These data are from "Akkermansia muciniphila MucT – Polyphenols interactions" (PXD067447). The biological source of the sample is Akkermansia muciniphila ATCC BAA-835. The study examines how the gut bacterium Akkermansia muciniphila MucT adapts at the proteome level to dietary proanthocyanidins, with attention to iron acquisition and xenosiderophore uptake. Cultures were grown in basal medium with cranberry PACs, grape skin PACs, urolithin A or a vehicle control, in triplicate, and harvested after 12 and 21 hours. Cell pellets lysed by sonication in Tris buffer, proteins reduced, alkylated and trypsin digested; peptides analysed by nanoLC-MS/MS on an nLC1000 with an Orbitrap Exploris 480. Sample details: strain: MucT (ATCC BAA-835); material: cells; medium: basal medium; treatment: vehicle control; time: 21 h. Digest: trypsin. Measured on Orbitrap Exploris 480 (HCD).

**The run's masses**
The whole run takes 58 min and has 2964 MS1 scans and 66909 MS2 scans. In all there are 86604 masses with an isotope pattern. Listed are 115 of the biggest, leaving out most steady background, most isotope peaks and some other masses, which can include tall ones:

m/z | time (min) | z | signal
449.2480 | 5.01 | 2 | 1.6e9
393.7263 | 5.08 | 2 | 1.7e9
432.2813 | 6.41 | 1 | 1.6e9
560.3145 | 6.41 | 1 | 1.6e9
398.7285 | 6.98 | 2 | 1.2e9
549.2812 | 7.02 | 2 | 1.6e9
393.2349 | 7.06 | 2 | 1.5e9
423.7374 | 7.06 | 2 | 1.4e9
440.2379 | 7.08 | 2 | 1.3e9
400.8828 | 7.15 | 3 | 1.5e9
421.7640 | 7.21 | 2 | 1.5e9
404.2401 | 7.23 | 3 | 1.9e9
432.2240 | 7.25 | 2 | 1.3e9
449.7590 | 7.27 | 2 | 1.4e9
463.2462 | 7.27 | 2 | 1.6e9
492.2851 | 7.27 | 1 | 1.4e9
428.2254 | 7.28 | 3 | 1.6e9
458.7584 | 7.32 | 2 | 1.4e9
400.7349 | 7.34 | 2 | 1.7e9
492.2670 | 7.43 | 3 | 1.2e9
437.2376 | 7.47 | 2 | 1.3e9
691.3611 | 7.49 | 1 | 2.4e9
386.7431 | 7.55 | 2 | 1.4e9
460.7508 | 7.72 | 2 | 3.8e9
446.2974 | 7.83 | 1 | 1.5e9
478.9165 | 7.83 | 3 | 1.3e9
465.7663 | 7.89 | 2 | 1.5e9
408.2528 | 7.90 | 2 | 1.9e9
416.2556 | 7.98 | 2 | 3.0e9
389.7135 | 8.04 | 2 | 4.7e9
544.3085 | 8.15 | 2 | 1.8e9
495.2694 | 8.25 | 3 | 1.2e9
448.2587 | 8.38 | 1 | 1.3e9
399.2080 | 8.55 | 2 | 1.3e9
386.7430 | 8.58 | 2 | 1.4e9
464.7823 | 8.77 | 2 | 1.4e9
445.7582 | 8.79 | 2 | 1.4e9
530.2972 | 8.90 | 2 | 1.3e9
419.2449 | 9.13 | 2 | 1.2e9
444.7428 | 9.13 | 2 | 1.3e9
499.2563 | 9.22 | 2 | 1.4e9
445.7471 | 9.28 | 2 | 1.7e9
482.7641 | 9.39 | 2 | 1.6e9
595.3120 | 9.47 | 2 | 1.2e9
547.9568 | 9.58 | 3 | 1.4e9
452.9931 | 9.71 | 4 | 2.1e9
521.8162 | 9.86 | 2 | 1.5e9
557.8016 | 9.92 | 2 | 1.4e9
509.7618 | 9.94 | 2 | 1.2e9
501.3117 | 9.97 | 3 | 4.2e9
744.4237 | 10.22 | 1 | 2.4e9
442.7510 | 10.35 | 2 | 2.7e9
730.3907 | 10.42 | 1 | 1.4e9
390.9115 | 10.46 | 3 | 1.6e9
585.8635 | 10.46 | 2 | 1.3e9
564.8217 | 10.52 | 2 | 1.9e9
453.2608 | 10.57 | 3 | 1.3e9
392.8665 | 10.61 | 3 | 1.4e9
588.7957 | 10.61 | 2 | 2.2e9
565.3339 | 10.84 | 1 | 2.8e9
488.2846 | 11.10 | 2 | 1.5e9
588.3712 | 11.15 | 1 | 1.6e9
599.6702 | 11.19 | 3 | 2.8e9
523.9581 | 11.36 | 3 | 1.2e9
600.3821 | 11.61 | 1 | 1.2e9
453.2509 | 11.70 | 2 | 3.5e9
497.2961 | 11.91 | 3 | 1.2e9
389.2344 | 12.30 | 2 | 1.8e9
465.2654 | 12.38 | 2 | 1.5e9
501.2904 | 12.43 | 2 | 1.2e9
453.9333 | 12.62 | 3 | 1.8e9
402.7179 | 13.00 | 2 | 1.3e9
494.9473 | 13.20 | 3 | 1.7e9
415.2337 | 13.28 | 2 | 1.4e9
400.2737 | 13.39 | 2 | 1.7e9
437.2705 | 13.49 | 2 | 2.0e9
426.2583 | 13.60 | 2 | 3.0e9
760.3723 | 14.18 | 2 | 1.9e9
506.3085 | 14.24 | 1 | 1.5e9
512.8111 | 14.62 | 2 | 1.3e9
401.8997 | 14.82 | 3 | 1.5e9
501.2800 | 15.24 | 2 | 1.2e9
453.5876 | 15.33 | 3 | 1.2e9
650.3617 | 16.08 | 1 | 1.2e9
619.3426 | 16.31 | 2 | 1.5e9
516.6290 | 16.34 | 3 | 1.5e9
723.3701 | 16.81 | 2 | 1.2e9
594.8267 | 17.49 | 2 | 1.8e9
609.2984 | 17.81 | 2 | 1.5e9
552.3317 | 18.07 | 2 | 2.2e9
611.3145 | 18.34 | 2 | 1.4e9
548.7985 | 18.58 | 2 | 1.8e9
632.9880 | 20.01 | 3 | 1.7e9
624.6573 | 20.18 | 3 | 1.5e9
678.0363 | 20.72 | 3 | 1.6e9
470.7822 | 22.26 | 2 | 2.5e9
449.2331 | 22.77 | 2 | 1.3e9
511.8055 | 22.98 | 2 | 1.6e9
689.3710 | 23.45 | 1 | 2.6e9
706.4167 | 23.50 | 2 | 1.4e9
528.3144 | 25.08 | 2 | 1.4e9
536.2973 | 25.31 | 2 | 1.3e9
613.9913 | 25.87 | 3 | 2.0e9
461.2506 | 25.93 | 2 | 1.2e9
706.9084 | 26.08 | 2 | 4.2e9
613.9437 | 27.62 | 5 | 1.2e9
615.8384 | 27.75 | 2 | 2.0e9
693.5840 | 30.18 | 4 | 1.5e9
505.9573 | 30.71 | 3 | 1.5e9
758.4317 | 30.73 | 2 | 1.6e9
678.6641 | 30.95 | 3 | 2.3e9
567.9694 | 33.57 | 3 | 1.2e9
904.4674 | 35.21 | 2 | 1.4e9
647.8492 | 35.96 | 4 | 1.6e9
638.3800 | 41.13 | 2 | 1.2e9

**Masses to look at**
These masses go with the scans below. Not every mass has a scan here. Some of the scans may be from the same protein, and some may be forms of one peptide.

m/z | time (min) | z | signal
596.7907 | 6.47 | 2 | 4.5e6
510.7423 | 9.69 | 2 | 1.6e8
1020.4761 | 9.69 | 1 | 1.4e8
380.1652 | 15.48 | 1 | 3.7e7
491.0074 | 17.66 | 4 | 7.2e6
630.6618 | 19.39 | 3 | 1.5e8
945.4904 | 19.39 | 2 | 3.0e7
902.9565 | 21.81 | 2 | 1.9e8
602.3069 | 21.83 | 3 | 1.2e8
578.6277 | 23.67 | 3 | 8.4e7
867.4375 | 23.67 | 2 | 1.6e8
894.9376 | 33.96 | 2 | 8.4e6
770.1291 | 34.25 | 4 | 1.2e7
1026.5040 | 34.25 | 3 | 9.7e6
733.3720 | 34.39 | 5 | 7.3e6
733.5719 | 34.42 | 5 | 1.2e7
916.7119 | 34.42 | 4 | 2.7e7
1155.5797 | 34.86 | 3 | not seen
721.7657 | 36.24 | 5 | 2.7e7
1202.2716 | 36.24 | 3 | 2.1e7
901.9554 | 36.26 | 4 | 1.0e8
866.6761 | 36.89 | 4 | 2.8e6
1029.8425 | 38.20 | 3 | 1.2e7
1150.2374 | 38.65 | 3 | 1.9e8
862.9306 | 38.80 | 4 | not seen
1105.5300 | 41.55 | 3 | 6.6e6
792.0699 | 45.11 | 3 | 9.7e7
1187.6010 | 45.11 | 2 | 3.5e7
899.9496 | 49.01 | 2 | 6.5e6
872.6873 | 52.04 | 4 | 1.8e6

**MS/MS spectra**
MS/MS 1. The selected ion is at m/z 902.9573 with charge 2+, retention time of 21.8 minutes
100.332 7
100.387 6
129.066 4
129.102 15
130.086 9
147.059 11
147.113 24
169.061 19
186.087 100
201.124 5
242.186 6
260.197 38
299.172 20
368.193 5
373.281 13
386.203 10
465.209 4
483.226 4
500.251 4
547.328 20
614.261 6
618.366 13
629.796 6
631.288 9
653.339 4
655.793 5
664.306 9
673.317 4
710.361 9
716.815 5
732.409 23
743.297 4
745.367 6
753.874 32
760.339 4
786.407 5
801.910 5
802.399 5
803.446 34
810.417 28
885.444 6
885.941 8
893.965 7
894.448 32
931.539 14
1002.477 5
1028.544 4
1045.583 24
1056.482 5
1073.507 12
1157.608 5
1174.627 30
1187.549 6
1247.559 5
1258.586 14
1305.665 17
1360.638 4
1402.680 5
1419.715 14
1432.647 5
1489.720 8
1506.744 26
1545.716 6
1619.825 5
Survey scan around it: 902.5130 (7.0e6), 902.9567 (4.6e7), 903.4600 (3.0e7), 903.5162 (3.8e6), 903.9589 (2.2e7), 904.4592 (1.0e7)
Fragment annotation: 147.113: y1 +K, 260.197: y2 +L, 373.281: y3 +I, 547.328: y4 +C(pam), 618.366: y5 +A, 732.409: y6 +N, 803.446: y7 +A, 931.539: y8 +K, 1045.583: y9 +N, 1174.627: y10 +E, 1305.665: y11 +M, 653.339: y11++, 1419.715: y12 +N, 710.361: y12++, 1506.744: y13 +S, 753.874: y13++, 1619.825: y14 +I, 810.417: y14++, 186.087: b2 +GQ, 299.172: b3 +I, 386.203: b4 +S, 500.251: b5 +N, 631.288: b6 +M, 1002.477: b9 +ENK, 1073.507: b10 +A, 1187.549: b11 +N, 1258.586: b12 +A, 629.796: b12++, 716.815: b13++ +C(pam), 1545.716: b14 +I, 129.102: y1-H2O, 130.086: y1-NH3, 242.186: y2-H2O, 1157.608: y10-NH3, 1402.680: y12-NH3, 1489.720: y13-NH3, 745.367: y13-NH3++, 801.910: y14-NH3++, 169.061: b2-NH3, 368.193: b4-H2O, 614.261: b6-NH3, 743.297: b7-NH3, 1056.482: b10-NH3, 894.448: parent-NH3++, 201.124: internal-IS
Peptide matches:
- GQISNMENKANAC(pam)ILK | strong

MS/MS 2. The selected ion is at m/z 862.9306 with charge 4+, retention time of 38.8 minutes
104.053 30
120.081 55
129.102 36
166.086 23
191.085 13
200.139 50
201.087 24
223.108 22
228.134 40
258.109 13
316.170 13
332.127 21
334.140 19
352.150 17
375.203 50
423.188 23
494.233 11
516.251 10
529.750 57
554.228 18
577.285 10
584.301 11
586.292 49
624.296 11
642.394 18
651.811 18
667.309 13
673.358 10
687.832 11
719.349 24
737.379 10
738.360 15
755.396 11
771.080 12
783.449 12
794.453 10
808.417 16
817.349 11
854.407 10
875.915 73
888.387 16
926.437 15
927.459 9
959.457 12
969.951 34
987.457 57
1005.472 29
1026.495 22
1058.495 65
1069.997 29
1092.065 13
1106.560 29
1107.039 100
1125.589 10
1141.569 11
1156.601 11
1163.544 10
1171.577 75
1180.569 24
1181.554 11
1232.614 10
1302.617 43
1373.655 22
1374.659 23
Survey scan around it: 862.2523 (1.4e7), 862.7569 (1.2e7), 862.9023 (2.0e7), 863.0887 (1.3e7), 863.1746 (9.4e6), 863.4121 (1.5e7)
Fragment annotation: 719.349: y12++, 875.915: y15++ +PTD, 926.437: y16++ +T, 969.951: y17++ +S, 1005.472: y18++ +A, 1069.997: y19++ +E, 200.139: b2 +AK, 783.449: b7, 1180.569: b22++, 1171.577: b22-H2O++, 104.053: imm. M
Peptide matches:
- AKPIMLEPIMSVEASTPTDYQGDIMGDLNRR | strong
Another precursor seems to contribute: SMPSREEAVALMAEGF (2+, m/z 862.91): 166.086: y1, 223.108: y2, 352.150: y3, 423.188: y4, 554.228: y5, 667.309: y6, 817.349: b7, 888.387: b8, 987.457: b9, 1058.495: b10, 1302.617: b12, 1373.655: b13

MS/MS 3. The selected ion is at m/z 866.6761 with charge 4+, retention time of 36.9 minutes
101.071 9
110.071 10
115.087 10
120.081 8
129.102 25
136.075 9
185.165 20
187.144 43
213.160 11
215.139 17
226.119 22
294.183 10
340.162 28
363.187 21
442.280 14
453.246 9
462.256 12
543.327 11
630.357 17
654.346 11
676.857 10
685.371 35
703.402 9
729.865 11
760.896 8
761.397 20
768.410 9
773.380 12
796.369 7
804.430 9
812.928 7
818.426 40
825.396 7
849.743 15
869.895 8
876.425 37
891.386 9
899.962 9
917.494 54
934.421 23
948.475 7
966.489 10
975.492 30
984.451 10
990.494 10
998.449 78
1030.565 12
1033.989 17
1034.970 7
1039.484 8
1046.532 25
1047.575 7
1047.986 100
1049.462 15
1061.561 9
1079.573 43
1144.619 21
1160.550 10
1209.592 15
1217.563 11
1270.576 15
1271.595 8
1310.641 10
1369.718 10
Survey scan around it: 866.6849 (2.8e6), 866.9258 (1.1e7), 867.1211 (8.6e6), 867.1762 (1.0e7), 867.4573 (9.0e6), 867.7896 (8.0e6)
Fragment annotation: 363.187: y3 +SEK, 462.256: y4 +V, 703.402: y6 +QI, 818.426: y7 +D, 917.494: y8 +V, 1030.565: y9 +L, 1144.619: y10 +N, 1369.718: y12 +PQ, 685.371: y12++, 215.139: b2 +TL, 1270.576: b12, 796.369: b15++ +PSH, 869.895: b16++ +F, 934.421: b17++ +E, 998.449: b18++ +Q, 1047.986: b19++ +V, 1160.550: b21++ +PQ, 1217.563: b22++ +N, 849.743: b23+++ +L, 129.102: y1-H2O, 676.857: y12-NH3++, 1039.484: b19-NH3++, 187.144: a2, 185.165: internal-LV-CO, 213.160: internal-LV, 226.119: internal-PQ, 340.162: internal-PQN, 453.246: internal-QVPQ, 101.071: imm. Q, 110.071: imm. H, 120.081: imm. F, 136.075: imm. Y
Peptide matches:
- TLSSGRASYSMEPSHFEQVPQNLVDQIVSEK | strong

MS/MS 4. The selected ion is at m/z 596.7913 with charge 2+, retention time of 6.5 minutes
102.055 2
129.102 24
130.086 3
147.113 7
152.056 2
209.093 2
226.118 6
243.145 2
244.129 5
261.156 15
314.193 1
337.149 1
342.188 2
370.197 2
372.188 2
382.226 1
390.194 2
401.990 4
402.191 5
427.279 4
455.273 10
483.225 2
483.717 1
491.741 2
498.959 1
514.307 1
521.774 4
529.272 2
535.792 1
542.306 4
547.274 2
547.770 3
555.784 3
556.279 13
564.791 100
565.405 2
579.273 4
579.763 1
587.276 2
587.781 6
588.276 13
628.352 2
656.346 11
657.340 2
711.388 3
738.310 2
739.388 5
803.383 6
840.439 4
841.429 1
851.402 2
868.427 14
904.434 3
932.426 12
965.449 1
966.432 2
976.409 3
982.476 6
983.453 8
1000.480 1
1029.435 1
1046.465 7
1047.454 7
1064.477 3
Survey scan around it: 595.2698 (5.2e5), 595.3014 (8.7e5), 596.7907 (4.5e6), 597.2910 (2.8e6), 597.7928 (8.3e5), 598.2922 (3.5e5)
Fragment annotation: 147.113: y1 +K, 261.156: y2 +N, 390.194: y3 +E, 738.310: y6 +SNM(ox), 342.188: b3 +RGQ, 455.273: b4 +I, 542.306: b5 +S, 656.346: b6 +N, 803.383: b7 +M(ox), 402.191: b7++, 932.426: b8 +E, 1046.465: b9 +N, 129.102: y1-H2O, 130.086: y1-NH3, 243.145: y2-H2O, 244.129: y2-NH3, 372.188: y3-H2O, 587.276: y5-CH4SO, 739.388: b7-CH4SO, 868.427: b8-CH4SO, 982.476: b9-CH4SO, 1029.435: b9-NH3, 314.193: a3, 427.279: a4, 514.307: a5, 628.352: a6, 904.434: a8, 564.791: parent-CH4SO++, 587.781: parent-H2O++, 588.276: parent-NH3++, 102.055: imm. E
Peptide matches:
- RGQISNM(ox)ENK | very strong

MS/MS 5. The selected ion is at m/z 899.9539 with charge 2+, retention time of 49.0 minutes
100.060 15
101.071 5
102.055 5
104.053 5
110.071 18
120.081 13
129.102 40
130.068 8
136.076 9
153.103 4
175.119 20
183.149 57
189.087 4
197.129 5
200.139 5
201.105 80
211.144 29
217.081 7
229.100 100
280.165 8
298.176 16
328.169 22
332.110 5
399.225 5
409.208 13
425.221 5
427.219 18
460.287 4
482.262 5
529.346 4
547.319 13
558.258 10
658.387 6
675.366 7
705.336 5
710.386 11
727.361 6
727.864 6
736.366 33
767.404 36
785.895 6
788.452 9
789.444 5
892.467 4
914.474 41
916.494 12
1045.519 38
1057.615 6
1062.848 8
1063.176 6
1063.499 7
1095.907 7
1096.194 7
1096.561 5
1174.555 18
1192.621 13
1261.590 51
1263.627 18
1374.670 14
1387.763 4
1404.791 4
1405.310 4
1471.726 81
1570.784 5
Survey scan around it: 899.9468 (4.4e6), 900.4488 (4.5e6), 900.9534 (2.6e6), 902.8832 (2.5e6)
Fragment annotation: 175.119: y1 +R, 460.287: y4 +TAI, 547.319: y5 +S, 710.386: y6 +Y, 767.404: y7 +G, 914.474: y8 +F, 1045.519: y9 +M, 1174.555: y10 +E, 1261.590: y11 +S, 1374.670: y12 +L, 1471.726: y13 +P, 736.366: y13++, 1570.784: y14 +V, 785.895: y14++, 229.100: b2 +(+26)-AM, 328.169: b3 +V, 425.221: b4 +P, 727.361: y13-H2O++, 201.105: a2, 183.149: internal-PL-CO, 189.087: internal-ST, 197.129: internal-VP, 211.144: internal-PL, 217.081: internal-SE, 280.165: internal-PLS-H2O, 298.176: internal-PLS, 427.219: internal-PLSE, 558.258: internal-PLSEM, 102.055: imm. E, 104.053: imm. M, 120.081: imm. F, 136.076: imm. Y, 727.864: y13-H2O++ M+1
Peptide matches:
- (+26)-AMVPLSEMFGYSTAIR | moderate

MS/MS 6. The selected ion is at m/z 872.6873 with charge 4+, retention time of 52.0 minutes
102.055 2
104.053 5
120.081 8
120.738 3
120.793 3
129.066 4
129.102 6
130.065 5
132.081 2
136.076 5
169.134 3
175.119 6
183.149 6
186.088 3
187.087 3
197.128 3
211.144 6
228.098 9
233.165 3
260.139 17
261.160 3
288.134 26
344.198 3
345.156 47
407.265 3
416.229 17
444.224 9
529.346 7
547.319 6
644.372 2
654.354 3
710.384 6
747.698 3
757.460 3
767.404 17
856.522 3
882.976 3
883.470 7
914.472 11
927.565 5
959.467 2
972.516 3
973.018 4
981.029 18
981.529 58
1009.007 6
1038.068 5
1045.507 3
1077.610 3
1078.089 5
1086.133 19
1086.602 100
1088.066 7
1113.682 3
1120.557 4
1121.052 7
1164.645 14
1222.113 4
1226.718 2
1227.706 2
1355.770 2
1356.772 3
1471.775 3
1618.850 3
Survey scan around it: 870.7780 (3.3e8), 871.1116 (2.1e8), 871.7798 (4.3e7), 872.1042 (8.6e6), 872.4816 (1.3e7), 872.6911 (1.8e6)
Fragment annotation: 175.119: y1 +R, 547.319: y5, 710.384: y6 +Y, 767.404: y7 +G, 914.472: y8 +F, 1045.507: y9 +M, 186.088: b2 +GQ, 959.467: b18++, 1009.007: b19++ +V, 1222.113: b23++, 102.055: imm. E, 104.053: imm. M, 120.081: imm. F, 136.076: imm. Y
Peptide matches:
- GQISNMENKANACILKAMVPLSEMFGYSTAIR | strong

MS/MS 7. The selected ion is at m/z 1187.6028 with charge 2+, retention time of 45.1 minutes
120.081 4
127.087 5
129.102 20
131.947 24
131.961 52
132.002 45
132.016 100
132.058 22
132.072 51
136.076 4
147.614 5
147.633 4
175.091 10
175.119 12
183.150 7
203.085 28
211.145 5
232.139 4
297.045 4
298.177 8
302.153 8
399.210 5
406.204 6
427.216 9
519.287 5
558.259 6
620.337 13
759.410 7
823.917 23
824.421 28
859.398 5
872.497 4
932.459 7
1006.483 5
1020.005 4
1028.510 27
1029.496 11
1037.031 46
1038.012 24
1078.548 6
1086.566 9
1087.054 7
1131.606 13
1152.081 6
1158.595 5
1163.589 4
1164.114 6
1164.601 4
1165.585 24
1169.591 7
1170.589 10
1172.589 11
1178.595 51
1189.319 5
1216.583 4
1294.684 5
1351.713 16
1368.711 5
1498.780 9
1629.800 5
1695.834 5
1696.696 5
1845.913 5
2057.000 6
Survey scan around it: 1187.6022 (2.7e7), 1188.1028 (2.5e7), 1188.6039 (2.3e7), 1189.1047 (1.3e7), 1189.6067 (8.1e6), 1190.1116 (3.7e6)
Fragment annotation: 175.119: y1 +R, 232.139: y2 +G, 406.204: y4 +SS, 519.287: y5 +L, 620.337: y6 +T, 1368.711: y13, 823.917: y15++ +MF, 1037.031: y19++, 1086.566: y20++ +V, 1152.081: y21++ +M, 203.085: b2 +AM, 302.153: b3 +V, 399.210: b4 +P, 859.398: b8, 1006.483: b9 +F, 1028.510: b19++, 759.410: y7-NH3, 872.497: y8-NH3, 1131.606: y11-NH3, 1294.684: y12-NH3, 1351.713: y13-NH3, 1498.780: y14-NH3, 1629.800: y15-NH3, 1020.005: b19-NH3++, 175.091: a2, 1178.595: parent-H2O++, 298.177: internal-PLS, 427.216: internal-PLSE, 558.259: internal-PLSEM, 120.081: imm. F, 136.076: imm. Y, 824.421: y15++ M+1
Peptide matches:
- AMVPLSEMFGYSTAIRTLSSGR | very strong

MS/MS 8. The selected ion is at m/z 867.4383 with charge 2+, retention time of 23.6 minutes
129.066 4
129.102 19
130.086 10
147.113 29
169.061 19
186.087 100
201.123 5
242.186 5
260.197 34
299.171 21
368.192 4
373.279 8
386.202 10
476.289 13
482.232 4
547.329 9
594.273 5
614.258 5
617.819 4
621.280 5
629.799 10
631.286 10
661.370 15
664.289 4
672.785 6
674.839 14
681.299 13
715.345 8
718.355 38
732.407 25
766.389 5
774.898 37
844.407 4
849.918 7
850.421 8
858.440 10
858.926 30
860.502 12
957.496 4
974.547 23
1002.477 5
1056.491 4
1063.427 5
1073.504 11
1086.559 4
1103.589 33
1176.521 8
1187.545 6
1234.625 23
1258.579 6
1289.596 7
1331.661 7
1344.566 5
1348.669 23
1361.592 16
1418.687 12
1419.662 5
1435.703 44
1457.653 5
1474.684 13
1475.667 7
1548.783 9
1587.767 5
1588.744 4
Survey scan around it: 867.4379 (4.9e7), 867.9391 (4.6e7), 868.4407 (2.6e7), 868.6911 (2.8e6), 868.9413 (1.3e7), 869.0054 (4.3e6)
Compared with scan 1, the neutral mass is about 71.04 Da lighter. Recurring here: scan 1's b9, b10, b11, b12, b12++, y1, y2 and y3. Shifted by that mass, divided by the ion's charge: that scan's b13++ to 681.299, b14 to 1474.684, y4 to 476.289, y5 to 547.329, y6 to 661.370.
Fragment annotation: 147.113: y1 +K, 260.197: y2 +L, 373.279: y3 +I, 476.289: y4 +C, 547.329: y5 +A, 661.370: y6 +N, 732.407: y7 +A, 860.502: y8 +K, 974.547: y9 +N, 1103.589: y10 +E, 1234.625: y11 +M, 617.819: y11++, 1348.669: y12 +N, 674.839: y12++, 1435.703: y13 +S, 718.355: y13++, 1548.783: y14 +I, 774.898: y14++, 186.087: b2 +GQ, 299.171: b3 +I, 386.202: b4 +S, 631.286: b6 +NM, 1002.477: b9 +ENK, 1073.504: b10 +A, 1187.545: b11 +N, 594.273: b11++, 1258.579: b12 +A, 629.799: b12++, 1361.592: b13 +C, 681.299: b13++, 1474.684: b14 +I, 1587.767: b15 +L, 129.102: y1-H2O, 130.086: y1-NH3, 242.186: y2-H2O, 1086.559: y10-NH3, 1418.687: y13-NH3, 766.389: y14-NH3++, 169.061: b2-NH3, 368.192: b4-H2O, 482.232: b5-H2O, 614.258: b6-NH3, 621.280: b12-NH3++, 1344.566: b13-NH3, 672.785: b13-NH3++, 1457.653: b14-NH3, 858.440: parent-H2O++, 858.926: parent-NH3++, 201.123: internal-IS
Peptide matches:
- GQISNMENKANACILK | very strong

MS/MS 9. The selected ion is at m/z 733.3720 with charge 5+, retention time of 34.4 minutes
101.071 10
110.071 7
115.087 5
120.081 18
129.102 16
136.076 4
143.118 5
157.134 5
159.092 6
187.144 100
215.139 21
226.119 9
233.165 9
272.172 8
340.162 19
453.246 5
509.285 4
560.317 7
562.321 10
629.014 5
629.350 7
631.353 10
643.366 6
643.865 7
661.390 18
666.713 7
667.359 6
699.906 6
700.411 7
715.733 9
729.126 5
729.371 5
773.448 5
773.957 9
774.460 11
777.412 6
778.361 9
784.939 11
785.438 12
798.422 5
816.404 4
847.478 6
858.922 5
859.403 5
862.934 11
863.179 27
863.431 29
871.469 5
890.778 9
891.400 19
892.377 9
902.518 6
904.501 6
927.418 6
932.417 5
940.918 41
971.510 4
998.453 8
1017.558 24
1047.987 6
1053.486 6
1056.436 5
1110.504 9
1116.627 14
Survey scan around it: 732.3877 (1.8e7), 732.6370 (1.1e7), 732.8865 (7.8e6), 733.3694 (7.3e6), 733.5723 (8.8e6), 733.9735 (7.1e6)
Compared with scan 3, the neutral mass is about 199.15 Da heavier. Shared peaks include that scan's b2, b18++ and b19++. Shifted by that mass, divided by the ion's charge: that scan's y4 to 661.390 (y6 here), y7 to 1017.558 (y9 here), y8 to 1116.627 (y10 here), y12++ to 784.939 (y14++ here).
Fragment annotation: 562.321: y5, 661.390: y6 +V, 1017.558: y9 +DQI, 509.285: y9++, 1116.627: y10 +V, 784.939: y14++, 798.422: y21+++, 215.139: b2 +TL, 998.453: b18++, 1047.987: b19++ +V, 129.102: y1-H2O, 187.144: a2, 340.162: internal-PQN, 453.246: internal-QVPQ, 101.071: imm. Q, 110.071: imm. H, 120.081: imm. F, 136.076: imm. Y, 785.438: y14++ M+1
Peptide matches:
- TLSSGRASYSMEPSHFEQVPQNLVDQIVSEKAK | strong

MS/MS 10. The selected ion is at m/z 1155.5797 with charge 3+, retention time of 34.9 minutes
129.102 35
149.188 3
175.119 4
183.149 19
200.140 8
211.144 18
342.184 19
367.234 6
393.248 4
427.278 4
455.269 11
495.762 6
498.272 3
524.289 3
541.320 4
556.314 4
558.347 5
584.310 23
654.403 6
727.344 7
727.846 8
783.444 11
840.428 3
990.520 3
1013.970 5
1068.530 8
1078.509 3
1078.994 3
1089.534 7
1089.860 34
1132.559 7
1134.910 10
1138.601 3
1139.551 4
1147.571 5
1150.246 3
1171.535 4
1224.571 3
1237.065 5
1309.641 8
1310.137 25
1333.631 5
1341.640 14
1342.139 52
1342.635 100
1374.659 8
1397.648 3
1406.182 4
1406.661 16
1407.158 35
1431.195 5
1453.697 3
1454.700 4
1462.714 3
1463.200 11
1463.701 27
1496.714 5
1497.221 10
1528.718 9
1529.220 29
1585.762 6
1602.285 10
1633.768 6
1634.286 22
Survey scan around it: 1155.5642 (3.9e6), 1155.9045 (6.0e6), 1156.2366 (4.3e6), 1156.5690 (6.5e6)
Relative to scan 2, this peptide measures about 16.02 Da heavier. Shared peaks include scan 2's b2 and b7. Moved by the same mass, divided by the ion's charge: scan 2's y12++ to 727.344.
Fragment annotation: 175.119: y1 +R, 558.347: y4 +LNR, 990.520: y8, 495.762: y8++, 1453.697: y12, 727.344: y12++, 1341.640: y24++, 1462.714: y26++ +LE, 200.140: b2 +AK, 541.320: b5 +PIM, 654.403: b6 +L, 783.444: b7 +E, 1397.648: y25-NH3++, 393.248: b4-NH3, 524.289: b5-NH3, 727.846: y12++ M+1, 1454.700: y12 M+1
Peptide matches:
- AKPIMLEPIMSVEASTPTDYQGDIM(ox)GDLNRR | strong

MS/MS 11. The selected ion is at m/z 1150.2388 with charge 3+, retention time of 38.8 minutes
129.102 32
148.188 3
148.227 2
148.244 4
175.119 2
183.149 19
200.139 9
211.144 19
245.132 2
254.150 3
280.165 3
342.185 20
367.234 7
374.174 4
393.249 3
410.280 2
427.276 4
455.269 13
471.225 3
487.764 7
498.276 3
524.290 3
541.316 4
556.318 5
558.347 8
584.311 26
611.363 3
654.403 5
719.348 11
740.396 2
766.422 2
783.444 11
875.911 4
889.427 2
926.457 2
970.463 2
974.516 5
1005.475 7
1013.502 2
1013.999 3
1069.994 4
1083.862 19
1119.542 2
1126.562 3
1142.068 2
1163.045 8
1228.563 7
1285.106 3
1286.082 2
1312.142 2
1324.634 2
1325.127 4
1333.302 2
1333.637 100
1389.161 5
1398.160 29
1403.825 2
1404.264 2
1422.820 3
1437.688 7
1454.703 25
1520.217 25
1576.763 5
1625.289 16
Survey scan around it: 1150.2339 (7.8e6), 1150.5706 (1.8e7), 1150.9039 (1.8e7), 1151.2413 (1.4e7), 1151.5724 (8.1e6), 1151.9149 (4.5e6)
The same neutral mass as scan 2, in a different charge state and at about the same time. Recurring here: that scan's b2, b7, y12++, y15++, y18++ and y19++.
Fragment annotation: 175.119: y1 +R, 558.347: y4 +LNR, 974.516: y8, 487.764: y8++, 1437.688: y12, 719.348: y12++, 875.911: y15++ +PTD, 1005.475: y18++ +AST, 1069.994: y19++ +E, 1119.542: y20++ +V, 1163.045: y21++ +S, 1228.563: y22++ +M, 1285.106: y23++ +I, 1333.637: y24++ +P, 1398.160: y25++ +E, 1454.703: y26++ +L, 1520.217: y27++ +M, 1576.763: y28++ +I, 1625.289: y29++ +P, 1083.862: y29+++, 1126.562: y30+++ +K, 200.139: b2 +AK, 410.280: b4 +PI, 541.316: b5 +M, 654.403: b6 +L, 783.444: b7 +E, 1324.634: y24-H2O++, 1325.127: y24-NH3++, 1389.161: y25-H2O++, 280.165: b3-NH3, 393.249: b4-NH3, 524.290: b5-NH3, 766.422: b7-NH3, 183.149: internal-PI-CO, 211.144: internal-PI, 245.132: internal-IM, 342.185: internal-PIM, 374.174: internal-MLE, 455.269: internal-PIML, 471.225: internal-MLEP, 584.311: internal-PIMLE
Peptide matches:
- AKPIMLEPIMSVEASTPTDYQGDIMGDLNRR | very strong

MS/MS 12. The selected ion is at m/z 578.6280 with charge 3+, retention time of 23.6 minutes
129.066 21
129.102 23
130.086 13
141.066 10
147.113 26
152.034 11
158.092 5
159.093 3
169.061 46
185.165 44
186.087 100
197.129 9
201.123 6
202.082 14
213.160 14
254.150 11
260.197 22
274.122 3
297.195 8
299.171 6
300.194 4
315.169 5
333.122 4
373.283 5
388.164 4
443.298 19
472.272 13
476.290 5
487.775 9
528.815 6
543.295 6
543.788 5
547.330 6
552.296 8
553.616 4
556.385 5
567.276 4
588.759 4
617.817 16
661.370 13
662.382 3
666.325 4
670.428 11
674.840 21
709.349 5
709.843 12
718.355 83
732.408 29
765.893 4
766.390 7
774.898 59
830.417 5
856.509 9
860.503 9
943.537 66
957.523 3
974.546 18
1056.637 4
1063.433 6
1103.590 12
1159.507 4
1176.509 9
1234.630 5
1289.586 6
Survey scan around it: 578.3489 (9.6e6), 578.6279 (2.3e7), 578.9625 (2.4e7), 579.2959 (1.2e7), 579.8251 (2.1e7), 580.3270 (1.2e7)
The same neutral mass as scan 8, in a different charge state and at about the same time. Shared peaks include scan 8's y8, y9, y10, y11, y11++, y12++, y13++ and y14++.
Fragment annotation: 147.113: y1 +K, 260.197: y2 +L, 373.283: y3 +I, 476.290: y4 +C, 547.330: y5 +A, 661.370: y6 +N, 732.408: y7 +A, 860.503: y8 +K, 974.546: y9 +N, 487.775: y9++, 1103.590: y10 +E, 552.296: y10++, 1234.630: y11 +M, 617.817: y11++, 674.840: y12++ +N, 718.355: y13++ +S, 774.898: y14++ +I, 186.087: b2 +GQ, 299.171: b3 +I, 129.102: y1-H2O, 130.086: y1-NH3, 957.523: y9-NH3, 543.295: y10-H2O++, 543.788: y10-NH3++, 666.325: y12-NH3++, 709.349: y13-H2O++, 709.843: y13-NH3++, 765.893: y14-H2O++, 766.390: y14-NH3++, 830.417: y15-NH3++, 169.061: b2-NH3, 158.092: a2, 201.123: internal-IS, 202.082: internal-SN, 315.169: internal-ISN, 333.122: internal-SNM
Peptide matches:
- GQISNMENKANACILK | very strong
Another precursor seems to contribute: VISWNLPAKK (2+, m/z 578.35): 213.160: b2, 300.194: b3, 443.298: y4, 556.385: y5, 670.428: y6, 856.509: y7, 943.537: y8

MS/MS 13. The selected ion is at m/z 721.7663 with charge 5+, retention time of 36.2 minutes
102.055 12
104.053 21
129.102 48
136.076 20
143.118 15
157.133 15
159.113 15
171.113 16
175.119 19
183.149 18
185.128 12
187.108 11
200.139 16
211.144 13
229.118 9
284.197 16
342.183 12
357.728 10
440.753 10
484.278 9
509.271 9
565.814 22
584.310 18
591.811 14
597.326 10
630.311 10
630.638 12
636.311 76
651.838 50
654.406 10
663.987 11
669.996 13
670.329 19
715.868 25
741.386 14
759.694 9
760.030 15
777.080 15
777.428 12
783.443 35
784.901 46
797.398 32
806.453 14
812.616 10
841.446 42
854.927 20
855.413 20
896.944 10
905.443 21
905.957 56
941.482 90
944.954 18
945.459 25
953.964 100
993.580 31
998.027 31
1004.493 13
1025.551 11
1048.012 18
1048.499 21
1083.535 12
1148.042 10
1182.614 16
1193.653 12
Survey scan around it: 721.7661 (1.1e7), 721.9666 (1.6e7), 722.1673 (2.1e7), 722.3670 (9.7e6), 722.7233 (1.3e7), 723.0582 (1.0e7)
Relative to scan 11, this peptide measures about 156.10 Da heavier. Recurring here: scan 11's b2, b6, b7 and y1. Moved by the same mass, divided by the ion's charge: that scan's y8++ to 565.814 (y9++ here), y12++ to 797.398 (y13++ here), y15++ to 953.964 (y16++ here), y19++ to 1148.042 (y20++ here).
Fragment annotation: 175.119: y1 +R, 357.728: y5++, 509.271: y8++ +MGD, 565.814: y9++ +I, 651.838: y11++ +GD, 715.868: y12++ +Q, 797.398: y13++ +Y, 905.443: y15++ +TD, 953.964: y16++ +P, 636.311: y16+++, 1004.493: y17++ +T, 669.996: y17+++, 1048.012: y18++ +S, 1148.042: y20++ +EA, 200.139: b2 +AK, 654.406: b6, 783.443: b7 +E, 440.753: b8++ +P, 993.580: b9 +I, 944.954: y16-H2O++, 945.459: y16-NH3++, 1193.653: b11-H2O, 597.326: b11-H2O++, 159.113: internal-SV-CO, 183.149: internal-PI-CO, 187.108: internal-SV, 211.144: internal-PI, 229.118: internal-VE, 342.183: internal-PIM, 584.310: internal-PIMLE, 102.055: imm. E, 104.053: imm. M, 136.076: imm. Y, 670.329: y17+++ M+1
Peptide matches:
- AKPIMLEPIMSVEASTPTDYQGDIMGDLNRRR | very strong

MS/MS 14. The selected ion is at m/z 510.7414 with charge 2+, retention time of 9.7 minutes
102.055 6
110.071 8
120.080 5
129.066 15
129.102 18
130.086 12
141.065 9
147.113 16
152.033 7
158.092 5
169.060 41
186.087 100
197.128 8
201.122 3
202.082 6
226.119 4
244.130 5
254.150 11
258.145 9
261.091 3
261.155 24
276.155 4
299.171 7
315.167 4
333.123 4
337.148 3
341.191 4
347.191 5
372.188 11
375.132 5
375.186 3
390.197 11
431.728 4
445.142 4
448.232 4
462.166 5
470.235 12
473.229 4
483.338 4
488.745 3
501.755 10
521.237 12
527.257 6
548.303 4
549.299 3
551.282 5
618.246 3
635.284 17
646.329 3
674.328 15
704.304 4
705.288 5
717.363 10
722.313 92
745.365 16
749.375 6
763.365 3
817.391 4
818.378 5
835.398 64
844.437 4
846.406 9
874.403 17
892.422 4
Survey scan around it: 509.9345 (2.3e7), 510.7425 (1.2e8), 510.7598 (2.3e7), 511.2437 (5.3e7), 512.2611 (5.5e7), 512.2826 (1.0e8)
Compared with scan 8, the neutral mass is about 713.39 Da lighter. Recurring here: that scan's b2, b3 and y1. Moved by the same mass: that scan's y9 to 261.155 (y2 here), y10 to 390.197 (y3 here), y11 to 521.237 (y4 here), y12 to 635.284 (y5 here), y13 to 722.313 (y6 here).
Fragment annotation: 147.113: y1 +K, 261.155: y2 +N, 390.197: y3 +E, 521.237: y4 +M, 635.284: y5 +N, 722.313: y6 +S, 835.398: y7 +I, 186.087: b2 +GQ, 299.171: b3 +I, 129.102: y1-H2O, 130.086: y1-NH3, 244.130: y2-NH3, 372.188: y3-H2O, 704.304: y6-H2O, 705.288: y6-NH3, 817.391: y7-H2O, 818.378: y7-NH3, 473.229: y8-H2O++, 169.060: b2-NH3, 158.092: a2, 201.122: internal-IS, 202.082: internal-SN, 261.091: internal-ME, 315.167: internal-ISN, 333.123: internal-SNM, 375.132: internal-NME, 462.166: internal-SNME, 102.055: imm. E
Peptide matches:
- GQISNMENK | very strong

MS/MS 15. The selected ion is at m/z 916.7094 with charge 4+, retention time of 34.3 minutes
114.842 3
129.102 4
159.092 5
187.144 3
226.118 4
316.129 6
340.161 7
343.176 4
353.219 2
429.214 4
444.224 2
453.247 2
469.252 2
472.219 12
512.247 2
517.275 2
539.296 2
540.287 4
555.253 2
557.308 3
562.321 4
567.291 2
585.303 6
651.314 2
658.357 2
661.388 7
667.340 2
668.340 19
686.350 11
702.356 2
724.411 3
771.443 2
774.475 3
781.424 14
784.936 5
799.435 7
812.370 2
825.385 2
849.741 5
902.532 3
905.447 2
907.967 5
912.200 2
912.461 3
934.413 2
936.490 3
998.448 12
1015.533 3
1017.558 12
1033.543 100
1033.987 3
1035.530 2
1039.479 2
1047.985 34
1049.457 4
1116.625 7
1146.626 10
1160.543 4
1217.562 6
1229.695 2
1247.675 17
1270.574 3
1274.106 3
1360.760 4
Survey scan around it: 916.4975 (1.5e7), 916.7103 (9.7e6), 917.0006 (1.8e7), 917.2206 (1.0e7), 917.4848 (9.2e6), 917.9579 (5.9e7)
Fragment annotation: 562.321: y5, 661.388: y6 +V, 774.475: y7 +I, 902.532: y8 +Q, 1017.558: y9 +D, 1116.625: y10 +V, 1229.695: y11 +L, 784.936: y14++ +PQN, 1270.574: b12, 934.413: b17++, 998.448: b18++ +Q, 1047.985: b19++ +V, 1160.543: b21++ +PQ, 1217.562: b22++ +N, 1274.106: b23++ +L, 849.741: b23+++, 129.102: y1-H2O, 585.303: b6-NH3, 905.447: b9-H2O, 1039.479: b19-NH3++, 187.144: a2, 912.200: parent-NH3++++, 340.161: internal-PQN, 453.247: internal-QVPQ, 667.340: internal-PQNLVD, 668.340: internal-PQNLVD M+1
Peptide matches:
- TLSSGRASYSMEPSHFEQVPQNLVDQIVSEKAK picked at isotope +1 | strong

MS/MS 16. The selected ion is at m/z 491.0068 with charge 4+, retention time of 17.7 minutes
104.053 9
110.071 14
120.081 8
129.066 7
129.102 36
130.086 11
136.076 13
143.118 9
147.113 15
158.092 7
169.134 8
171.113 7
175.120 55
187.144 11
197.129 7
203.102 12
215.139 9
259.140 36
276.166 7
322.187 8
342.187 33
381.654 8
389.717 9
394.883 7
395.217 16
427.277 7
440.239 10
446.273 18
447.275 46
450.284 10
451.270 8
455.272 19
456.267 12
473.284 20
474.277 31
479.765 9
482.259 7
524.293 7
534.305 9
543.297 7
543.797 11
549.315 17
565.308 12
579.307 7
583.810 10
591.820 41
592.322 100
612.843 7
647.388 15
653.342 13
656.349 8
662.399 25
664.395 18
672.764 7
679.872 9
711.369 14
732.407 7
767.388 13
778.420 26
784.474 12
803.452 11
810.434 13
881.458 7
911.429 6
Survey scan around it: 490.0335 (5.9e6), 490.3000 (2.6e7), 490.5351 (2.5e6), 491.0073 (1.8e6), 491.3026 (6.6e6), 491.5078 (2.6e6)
Fragment annotation: 147.113: y1 +K, 187.144: y3++ +IL, 732.407: y6 +NAC(pam), 803.452: y7 +A, 653.342: y11++, 342.187: b3 +RGQ, 455.272: b4 +I, 656.349: b6 +SN, 129.102: y1-H2O, 130.086: y1-NH3, 579.307: y10-NH3++, 524.293: b5-H2O, 427.277: a4, 104.053: imm. M
Peptide matches:
- RGQISNMENKANAC(pam)ILK | very weak

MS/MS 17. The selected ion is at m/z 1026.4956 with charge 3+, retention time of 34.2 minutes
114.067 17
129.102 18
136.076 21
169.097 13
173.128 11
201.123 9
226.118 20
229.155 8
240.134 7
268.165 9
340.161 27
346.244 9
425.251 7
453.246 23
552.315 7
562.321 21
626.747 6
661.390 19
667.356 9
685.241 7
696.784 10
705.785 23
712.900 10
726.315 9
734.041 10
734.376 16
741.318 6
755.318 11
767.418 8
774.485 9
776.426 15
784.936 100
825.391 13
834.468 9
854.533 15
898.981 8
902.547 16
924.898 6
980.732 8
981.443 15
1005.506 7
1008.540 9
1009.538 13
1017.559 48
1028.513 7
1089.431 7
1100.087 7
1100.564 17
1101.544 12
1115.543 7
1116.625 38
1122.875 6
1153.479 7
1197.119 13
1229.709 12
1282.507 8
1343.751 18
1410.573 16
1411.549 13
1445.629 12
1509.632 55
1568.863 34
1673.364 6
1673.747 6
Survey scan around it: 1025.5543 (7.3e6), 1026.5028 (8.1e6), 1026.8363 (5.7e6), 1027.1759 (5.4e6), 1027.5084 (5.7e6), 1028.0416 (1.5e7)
Relative to scan 9, this peptide measures about 585.36 Da lighter. Shared peaks include that scan's y5, y6, y9, y10 and y14++. Moved by the same mass, divided by the ion's charge: that scan's b18++ to 705.785 (b12++ here), b19++ to 755.318 (b13++ here).
Fragment annotation: 346.244: y3 +KAK, 562.321: y5 +SE, 661.390: y6 +V, 1017.559: y9 +DQI, 1116.625: y10 +V, 1229.709: y11 +L, 1343.751: y12 +N, 1568.863: y14 +PQ, 784.936: y14++, 834.468: y15++ +V, 1197.119: y21++, 685.241: b6, 1282.507: b11, 1410.573: b12 +Q, 705.785: b12++, 1509.632: b13 +V, 755.318: b13++, 924.898: b16++ +PQN, 981.443: b17++ +L, 129.102: y1-H2O, 201.123: y2-NH3, 776.426: y14-NH3++, 696.784: b12-H2O++, 1445.629: b13-CH4SO, 226.118: internal-PQ, 340.161: internal-PQN, 453.246: internal-QVPQ, 552.315: internal-PQNLV, 136.076: imm. Y
Peptide matches:
- ASYSM(ox)EPSHFEQVPQNLVDQIVSEKAK | strong

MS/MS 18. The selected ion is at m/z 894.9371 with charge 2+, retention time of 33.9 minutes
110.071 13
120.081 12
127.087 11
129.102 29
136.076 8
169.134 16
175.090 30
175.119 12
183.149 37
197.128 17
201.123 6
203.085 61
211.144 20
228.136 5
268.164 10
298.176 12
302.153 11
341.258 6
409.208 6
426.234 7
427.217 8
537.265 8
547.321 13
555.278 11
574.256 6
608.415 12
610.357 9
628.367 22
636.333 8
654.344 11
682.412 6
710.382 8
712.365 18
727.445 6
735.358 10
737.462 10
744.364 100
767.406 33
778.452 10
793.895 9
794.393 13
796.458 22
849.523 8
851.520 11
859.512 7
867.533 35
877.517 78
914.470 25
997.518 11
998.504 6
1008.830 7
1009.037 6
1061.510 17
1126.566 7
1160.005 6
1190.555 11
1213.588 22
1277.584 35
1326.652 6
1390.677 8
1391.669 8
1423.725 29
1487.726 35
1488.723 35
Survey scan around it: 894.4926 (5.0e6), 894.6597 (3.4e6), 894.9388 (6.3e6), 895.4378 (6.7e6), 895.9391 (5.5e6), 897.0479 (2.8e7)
Relative to scan 7, this peptide measures about 585.33 Da lighter. Recurring here: scan 7's b2, b3 and y1. Shifted by that mass, divided by the ion's charge: scan 7's y19++ to 744.364 (y13++ here), y20++ to 793.895 (y14++ here).
Fragment annotation: 175.119: y1 +R, 547.321: y5, 710.382: y6 +Y, 767.406: y7 +G, 914.470: y8 +F, 1061.510: y9 +M(ox), 1190.555: y10 +E, 1277.584: y11 +S, 1390.677: y12 +L, 1487.726: y13 +P, 744.364: y13++, 793.895: y14++ +V, 203.085: b2 +AM, 302.153: b3 +V, 1213.588: y11-CH4SO, 1423.725: y13-CH4SO, 712.365: y13-CH4SO++, 735.358: y13-H2O++, 175.090: a2, 169.134: internal-VP-CO, 183.149: internal-PL-CO, 197.128: internal-VP, 201.123: internal-LS, 211.144: internal-PL, 298.176: internal-PLS, 427.217: internal-PLSE, 574.256: internal-PLSEM(ox), 120.081: imm. F, 136.076: imm. Y, 794.393: y14++ M+1, 1391.669: y12 M+1, 1488.723: y13 M+1
Peptide matches:
- AMVPLSEM(ox)FGYSTAIR | very strong

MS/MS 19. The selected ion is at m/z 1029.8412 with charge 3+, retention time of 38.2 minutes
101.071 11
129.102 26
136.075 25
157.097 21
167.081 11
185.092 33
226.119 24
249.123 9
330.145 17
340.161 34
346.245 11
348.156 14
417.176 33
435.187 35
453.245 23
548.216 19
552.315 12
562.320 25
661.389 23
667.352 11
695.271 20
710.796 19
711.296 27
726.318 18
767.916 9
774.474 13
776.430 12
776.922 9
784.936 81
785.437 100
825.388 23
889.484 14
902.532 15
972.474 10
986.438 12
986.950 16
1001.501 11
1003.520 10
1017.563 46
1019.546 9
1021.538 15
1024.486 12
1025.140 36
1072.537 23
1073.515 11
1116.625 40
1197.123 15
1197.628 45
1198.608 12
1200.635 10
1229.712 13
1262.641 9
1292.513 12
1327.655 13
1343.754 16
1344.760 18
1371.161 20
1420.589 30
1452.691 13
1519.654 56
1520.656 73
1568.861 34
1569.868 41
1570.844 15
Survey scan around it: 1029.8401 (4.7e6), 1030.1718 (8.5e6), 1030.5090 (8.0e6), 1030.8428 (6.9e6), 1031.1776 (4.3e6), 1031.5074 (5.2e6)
Against scan 17, the neutral mass is about 10.04 Da heavier. Recurring here: that scan's y6, y9, y10, y11, y12, y14, y14++ and y21++. Shifted by that mass, divided by the ion's charge: scan 17's b6 to 695.271, b12 to 1420.589, b12++ to 710.796, b13 to 1519.654.
Fragment annotation: 346.245: y3 +KAK, 562.320: y5 +SE, 661.389: y6 +V, 774.474: y7 +I, 902.532: y8 +Q, 1017.563: y9 +D, 1116.625: y10 +V, 1229.712: y11 +L, 1343.754: y12 +N, 1568.861: y14 +PQ, 784.936: y14++, 1197.123: y21++, 185.092: b2 +(+26)-AS, 348.156: b3 +Y, 435.187: b4 +S, 695.271: b6 +ME, 1420.589: b12, 710.796: b12++, 1519.654: b13 +V, 129.102: y1-H2O, 776.430: y14-NH3++, 167.081: b2-H2O, 330.145: b3-H2O, 417.176: b4-H2O, 548.216: b5-H2O, 157.097: a2, 226.119: internal-PQ, 340.161: internal-PQN, 453.245: internal-QVPQ, 552.315: internal-PQNLV, 726.318: internal-PSHFEQ, 101.071: imm. Q, 136.075: imm. Y, 711.296: b12++ M+1, 785.437: y14++ M+1, 1344.760: y12 M+1, 1520.656: b13 M+1, 1569.868: y14 M+1
Peptide matches:
- (+26)-ASYSMEPSHFEQVPQNLVDQIVSEKAK | strong

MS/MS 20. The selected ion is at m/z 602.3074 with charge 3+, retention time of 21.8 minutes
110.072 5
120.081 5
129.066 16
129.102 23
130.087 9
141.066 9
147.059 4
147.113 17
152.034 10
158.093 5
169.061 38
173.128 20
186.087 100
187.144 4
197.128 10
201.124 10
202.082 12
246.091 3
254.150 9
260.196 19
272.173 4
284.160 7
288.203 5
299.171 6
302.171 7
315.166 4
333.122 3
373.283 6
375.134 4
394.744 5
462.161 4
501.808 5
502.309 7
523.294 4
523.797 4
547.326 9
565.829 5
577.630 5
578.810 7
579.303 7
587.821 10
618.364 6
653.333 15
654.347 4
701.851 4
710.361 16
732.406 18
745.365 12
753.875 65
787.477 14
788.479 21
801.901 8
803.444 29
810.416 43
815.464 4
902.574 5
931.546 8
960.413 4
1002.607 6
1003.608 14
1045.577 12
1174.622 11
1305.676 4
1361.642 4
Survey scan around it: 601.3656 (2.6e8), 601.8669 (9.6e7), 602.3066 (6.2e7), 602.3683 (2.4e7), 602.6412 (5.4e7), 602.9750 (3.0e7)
Same neutral mass as scan 1, in a different charge state and at about the same time. Recurring here: scan 1's y7, y8, y9, y10, y11++, y12++, y13++ and y14++.
Fragment annotation: 147.113: y1 +K, 260.196: y2 +L, 373.283: y3 +I, 187.144: y3++, 547.326: y4 +C(pam), 618.364: y5 +A, 732.406: y6 +N, 803.444: y7 +A, 931.546: y8 +K, 1045.577: y9 +N, 523.294: y9++, 1174.622: y10 +E, 587.821: y10++, 653.333: y11++ +M, 710.361: y12++ +N, 753.875: y13++ +S, 810.416: y14++ +I, 186.087: b2 +GQ, 299.171: b3 +I, 129.102: y1-H2O, 130.087: y1-NH3, 578.810: y10-H2O++, 579.303: y10-NH3++, 745.365: y13-NH3++, 801.901: y14-NH3++, 169.061: b2-NH3, 158.093: a2, 173.128: internal-IS-CO, 201.124: internal-IS, 202.082: internal-SN, 246.091: internal-NM, 315.166: internal-ISN, 333.122: internal-SNM, 375.134: internal-NME, 523.797: y9++ M+1
Peptide matches:
- GQISNMENKANAC(pam)ILK | strong

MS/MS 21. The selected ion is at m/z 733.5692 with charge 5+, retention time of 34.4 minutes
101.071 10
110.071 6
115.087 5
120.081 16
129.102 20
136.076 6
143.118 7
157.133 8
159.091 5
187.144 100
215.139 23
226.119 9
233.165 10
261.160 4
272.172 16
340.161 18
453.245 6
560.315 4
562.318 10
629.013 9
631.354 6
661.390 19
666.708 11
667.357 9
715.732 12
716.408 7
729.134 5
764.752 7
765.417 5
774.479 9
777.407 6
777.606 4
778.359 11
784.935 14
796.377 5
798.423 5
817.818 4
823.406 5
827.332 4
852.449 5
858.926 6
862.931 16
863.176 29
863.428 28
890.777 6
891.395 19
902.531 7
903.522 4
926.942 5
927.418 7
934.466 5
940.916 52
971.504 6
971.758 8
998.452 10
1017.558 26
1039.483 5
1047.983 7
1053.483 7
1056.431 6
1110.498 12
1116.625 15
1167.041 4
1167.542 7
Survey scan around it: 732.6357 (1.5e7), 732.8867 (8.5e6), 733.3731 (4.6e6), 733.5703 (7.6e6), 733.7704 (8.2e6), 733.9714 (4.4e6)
Fragment annotation: 562.318: y5, 661.390: y6 +V, 774.479: y7 +I, 902.531: y8 +Q, 1017.558: y9 +D, 1116.625: y10 +V, 784.935: y14++, 798.423: y21+++, 215.139: b2 +TL, 998.452: b18++, 1047.983: b19++ +V, 129.102: y1-H2O, 1039.483: b19-NH3++, 187.144: a2, 340.161: internal-PQN, 453.245: internal-QVPQ, 101.071: imm. Q, 110.071: imm. H, 120.081: imm. F, 136.076: imm. Y
Peptide matches:
- TLSSGRASYSMEPSHFEQVPQNLVDQIVSEKAK picked at isotope +1 | strong

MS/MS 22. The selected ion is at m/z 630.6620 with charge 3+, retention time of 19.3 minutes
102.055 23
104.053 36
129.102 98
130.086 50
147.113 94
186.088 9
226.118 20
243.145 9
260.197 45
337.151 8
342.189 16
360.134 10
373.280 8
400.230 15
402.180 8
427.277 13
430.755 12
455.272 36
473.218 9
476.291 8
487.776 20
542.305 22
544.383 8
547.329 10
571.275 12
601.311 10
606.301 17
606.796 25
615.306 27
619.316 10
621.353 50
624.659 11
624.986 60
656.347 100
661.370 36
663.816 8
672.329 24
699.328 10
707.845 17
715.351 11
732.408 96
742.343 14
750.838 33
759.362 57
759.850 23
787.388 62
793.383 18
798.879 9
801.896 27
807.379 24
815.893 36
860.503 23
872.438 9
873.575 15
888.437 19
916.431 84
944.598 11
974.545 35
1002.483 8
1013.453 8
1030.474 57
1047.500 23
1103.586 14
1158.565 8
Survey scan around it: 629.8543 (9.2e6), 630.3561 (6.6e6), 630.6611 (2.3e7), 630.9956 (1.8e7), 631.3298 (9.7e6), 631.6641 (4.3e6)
Relative to scan 12, the neutral mass is about 156.10 Da heavier. Recurring here: scan 12's y4, y5, y6, y7, y8, y9, y9++ and y10. Shifted by that mass: scan 12's b2 to 342.189 (b3 here), b3 to 455.272 (b4 here).
Fragment annotation: 147.113: y1 +K, 260.197: y2 +L, 373.280: y3 +I, 476.291: y4 +C, 547.329: y5 +A, 661.370: y6 +N, 732.408: y7 +A, 860.503: y8 +K, 430.755: y8++, 974.545: y9 +N, 487.776: y9++, 1103.586: y10 +E, 342.189: b3 +RGQ, 455.272: b4 +I, 542.305: b5 +S, 656.347: b6 +N, 787.388: b7 +M, 916.431: b8 +E, 1030.474: b9 +N, 1158.565: b10 +K, 615.306: b11++ +A, 672.329: b12++ +N, 707.845: b13++ +A, 815.893: b15++ +CI, 872.438: b16++ +L, 129.102: y1-H2O, 130.086: y1-NH3, 1013.453: b9-NH3, 571.275: b10-NH3++, 606.301: b11-H2O++, 606.796: b11-NH3++, 663.816: b12-NH3++, 699.328: b13-NH3++, 750.838: b14-NH3++, 807.379: b15-NH3++, 427.277: a4, 888.437: a8, 1002.483: a9, 624.659: parent-H2O+++, 624.986: parent-NH3+++, 186.088: internal-GQ, 243.145: internal-NK, 360.134: internal-ANAC, 402.180: internal-NACI, 102.055: imm. E, 104.053: imm. M
Peptide matches:
- RGQISNMENKANACILK | very strong

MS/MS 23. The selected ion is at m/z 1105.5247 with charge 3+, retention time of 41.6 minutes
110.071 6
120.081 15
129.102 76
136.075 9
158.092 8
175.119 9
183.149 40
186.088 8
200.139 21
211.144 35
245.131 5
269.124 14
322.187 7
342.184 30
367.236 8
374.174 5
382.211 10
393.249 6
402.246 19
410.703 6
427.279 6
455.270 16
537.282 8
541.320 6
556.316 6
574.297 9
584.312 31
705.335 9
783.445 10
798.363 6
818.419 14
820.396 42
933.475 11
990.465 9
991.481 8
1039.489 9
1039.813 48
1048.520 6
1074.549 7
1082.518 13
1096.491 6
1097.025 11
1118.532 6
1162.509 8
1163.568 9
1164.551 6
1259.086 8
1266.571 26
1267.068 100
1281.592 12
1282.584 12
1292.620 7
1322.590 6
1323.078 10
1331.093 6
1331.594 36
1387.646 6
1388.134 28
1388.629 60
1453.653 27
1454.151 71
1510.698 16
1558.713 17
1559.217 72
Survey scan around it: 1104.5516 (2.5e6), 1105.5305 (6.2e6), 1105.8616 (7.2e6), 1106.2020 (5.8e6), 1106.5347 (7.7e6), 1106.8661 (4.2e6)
Fragment annotation: 175.119: y1 +R, 402.246: y3 +LN, 574.297: y5 +GD, 705.335: y6 +M, 818.419: y7 +I, 990.465: y9 +GD, 1118.532: y10 +Q, 1281.592: y11 +Y, 1266.571: y23++, 1331.093: y24++ +E, 1387.646: y25++ +L, 200.139: b2 +AK, 541.320: b5 +PIM, 783.445: b7 +LE, 158.092: y1-NH3, 1322.590: y24-NH3++, 393.249: b4-NH3, 136.075: imm. Y
Peptide matches:
- AKPIMLEPIMSVEASTPTDYQGDIMGDLNR and a sodium ion in place of a proton (+21.982 Da), position not fixed by the fragments | weak

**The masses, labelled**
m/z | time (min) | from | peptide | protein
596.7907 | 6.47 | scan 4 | RGQISNM(ox)ENK | fusA
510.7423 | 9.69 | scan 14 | GQISNMENK | fusA
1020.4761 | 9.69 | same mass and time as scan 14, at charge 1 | GQISNMENK | fusA
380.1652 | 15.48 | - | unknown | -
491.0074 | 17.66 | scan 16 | RGQISNMENKANAC(pam)ILK (only a guess) | fusA, if the peptide is right
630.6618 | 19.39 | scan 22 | RGQISNMENKANACILK | fusA
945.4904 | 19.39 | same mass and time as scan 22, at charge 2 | RGQISNMENKANACILK | fusA
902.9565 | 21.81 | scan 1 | GQISNMENKANAC(pam)ILK | fusA
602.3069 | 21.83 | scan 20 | GQISNMENKANAC(pam)ILK | fusA
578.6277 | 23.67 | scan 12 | GQISNMENKANACILK | fusA
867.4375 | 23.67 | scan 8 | GQISNMENKANACILK | fusA
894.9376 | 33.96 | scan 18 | AMVPLSEM(ox)FGYSTAIR | fusA
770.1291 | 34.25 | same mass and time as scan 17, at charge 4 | ASYSM(ox)EPSHFEQVPQNLVDQIVSEKAK | fusA
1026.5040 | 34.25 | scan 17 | ASYSM(ox)EPSHFEQVPQNLVDQIVSEKAK | fusA
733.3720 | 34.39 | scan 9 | TLSSGRASYSMEPSHFEQVPQNLVDQIVSEKAK | fusA
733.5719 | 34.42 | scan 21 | TLSSGRASYSMEPSHFEQVPQNLVDQIVSEKAK picked at isotope +1 | fusA
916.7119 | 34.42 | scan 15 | TLSSGRASYSMEPSHFEQVPQNLVDQIVSEKAK picked at isotope +1 | fusA
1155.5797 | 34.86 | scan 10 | AKPIMLEPIMSVEASTPTDYQGDIM(ox)GDLNRR | fusA
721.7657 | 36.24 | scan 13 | AKPIMLEPIMSVEASTPTDYQGDIMGDLNRRR | fusA
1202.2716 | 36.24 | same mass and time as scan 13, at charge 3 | AKPIMLEPIMSVEASTPTDYQGDIMGDLNRRR | fusA
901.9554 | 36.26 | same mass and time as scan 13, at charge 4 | AKPIMLEPIMSVEASTPTDYQGDIMGDLNRRR | fusA
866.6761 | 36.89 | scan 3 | TLSSGRASYSMEPSHFEQVPQNLVDQIVSEK | fusA
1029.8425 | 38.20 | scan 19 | (+26)-ASYSMEPSHFEQVPQNLVDQIVSEKAK | fusA
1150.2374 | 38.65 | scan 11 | AKPIMLEPIMSVEASTPTDYQGDIMGDLNRR | fusA
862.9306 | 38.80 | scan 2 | AKPIMLEPIMSVEASTPTDYQGDIMGDLNRR | fusA
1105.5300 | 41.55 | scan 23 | AKPIMLEPIMSVEASTPTDYQGDIMGDLNR with a sodium ion in place of a proton (+21.982 Da); the site is not settled (only a guess) | fusA, if the peptide is right
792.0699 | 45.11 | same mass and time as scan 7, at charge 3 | AMVPLSEMFGYSTAIRTLSSGR | fusA
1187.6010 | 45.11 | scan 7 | AMVPLSEMFGYSTAIRTLSSGR | fusA
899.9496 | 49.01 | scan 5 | (+26)-AMVPLSEMFGYSTAIR (uncertain) | fusA, if the peptide is right
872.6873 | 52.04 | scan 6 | GQISNMENKANACILKAMVPLSEMFGYSTAIR | fusA

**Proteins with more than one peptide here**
- Scans 1, 2, 3, 4, 6, 7, 8, 9, 10, 11, 12, 13, 14, 15, 17, 18, 19, 20, 21 and 22: 12 peptides of Elongation factor G (fusA, B2UMU2). These scans cover residues 619-715 of its 715 residues. Scans 5, 16 and 23 may belong here too.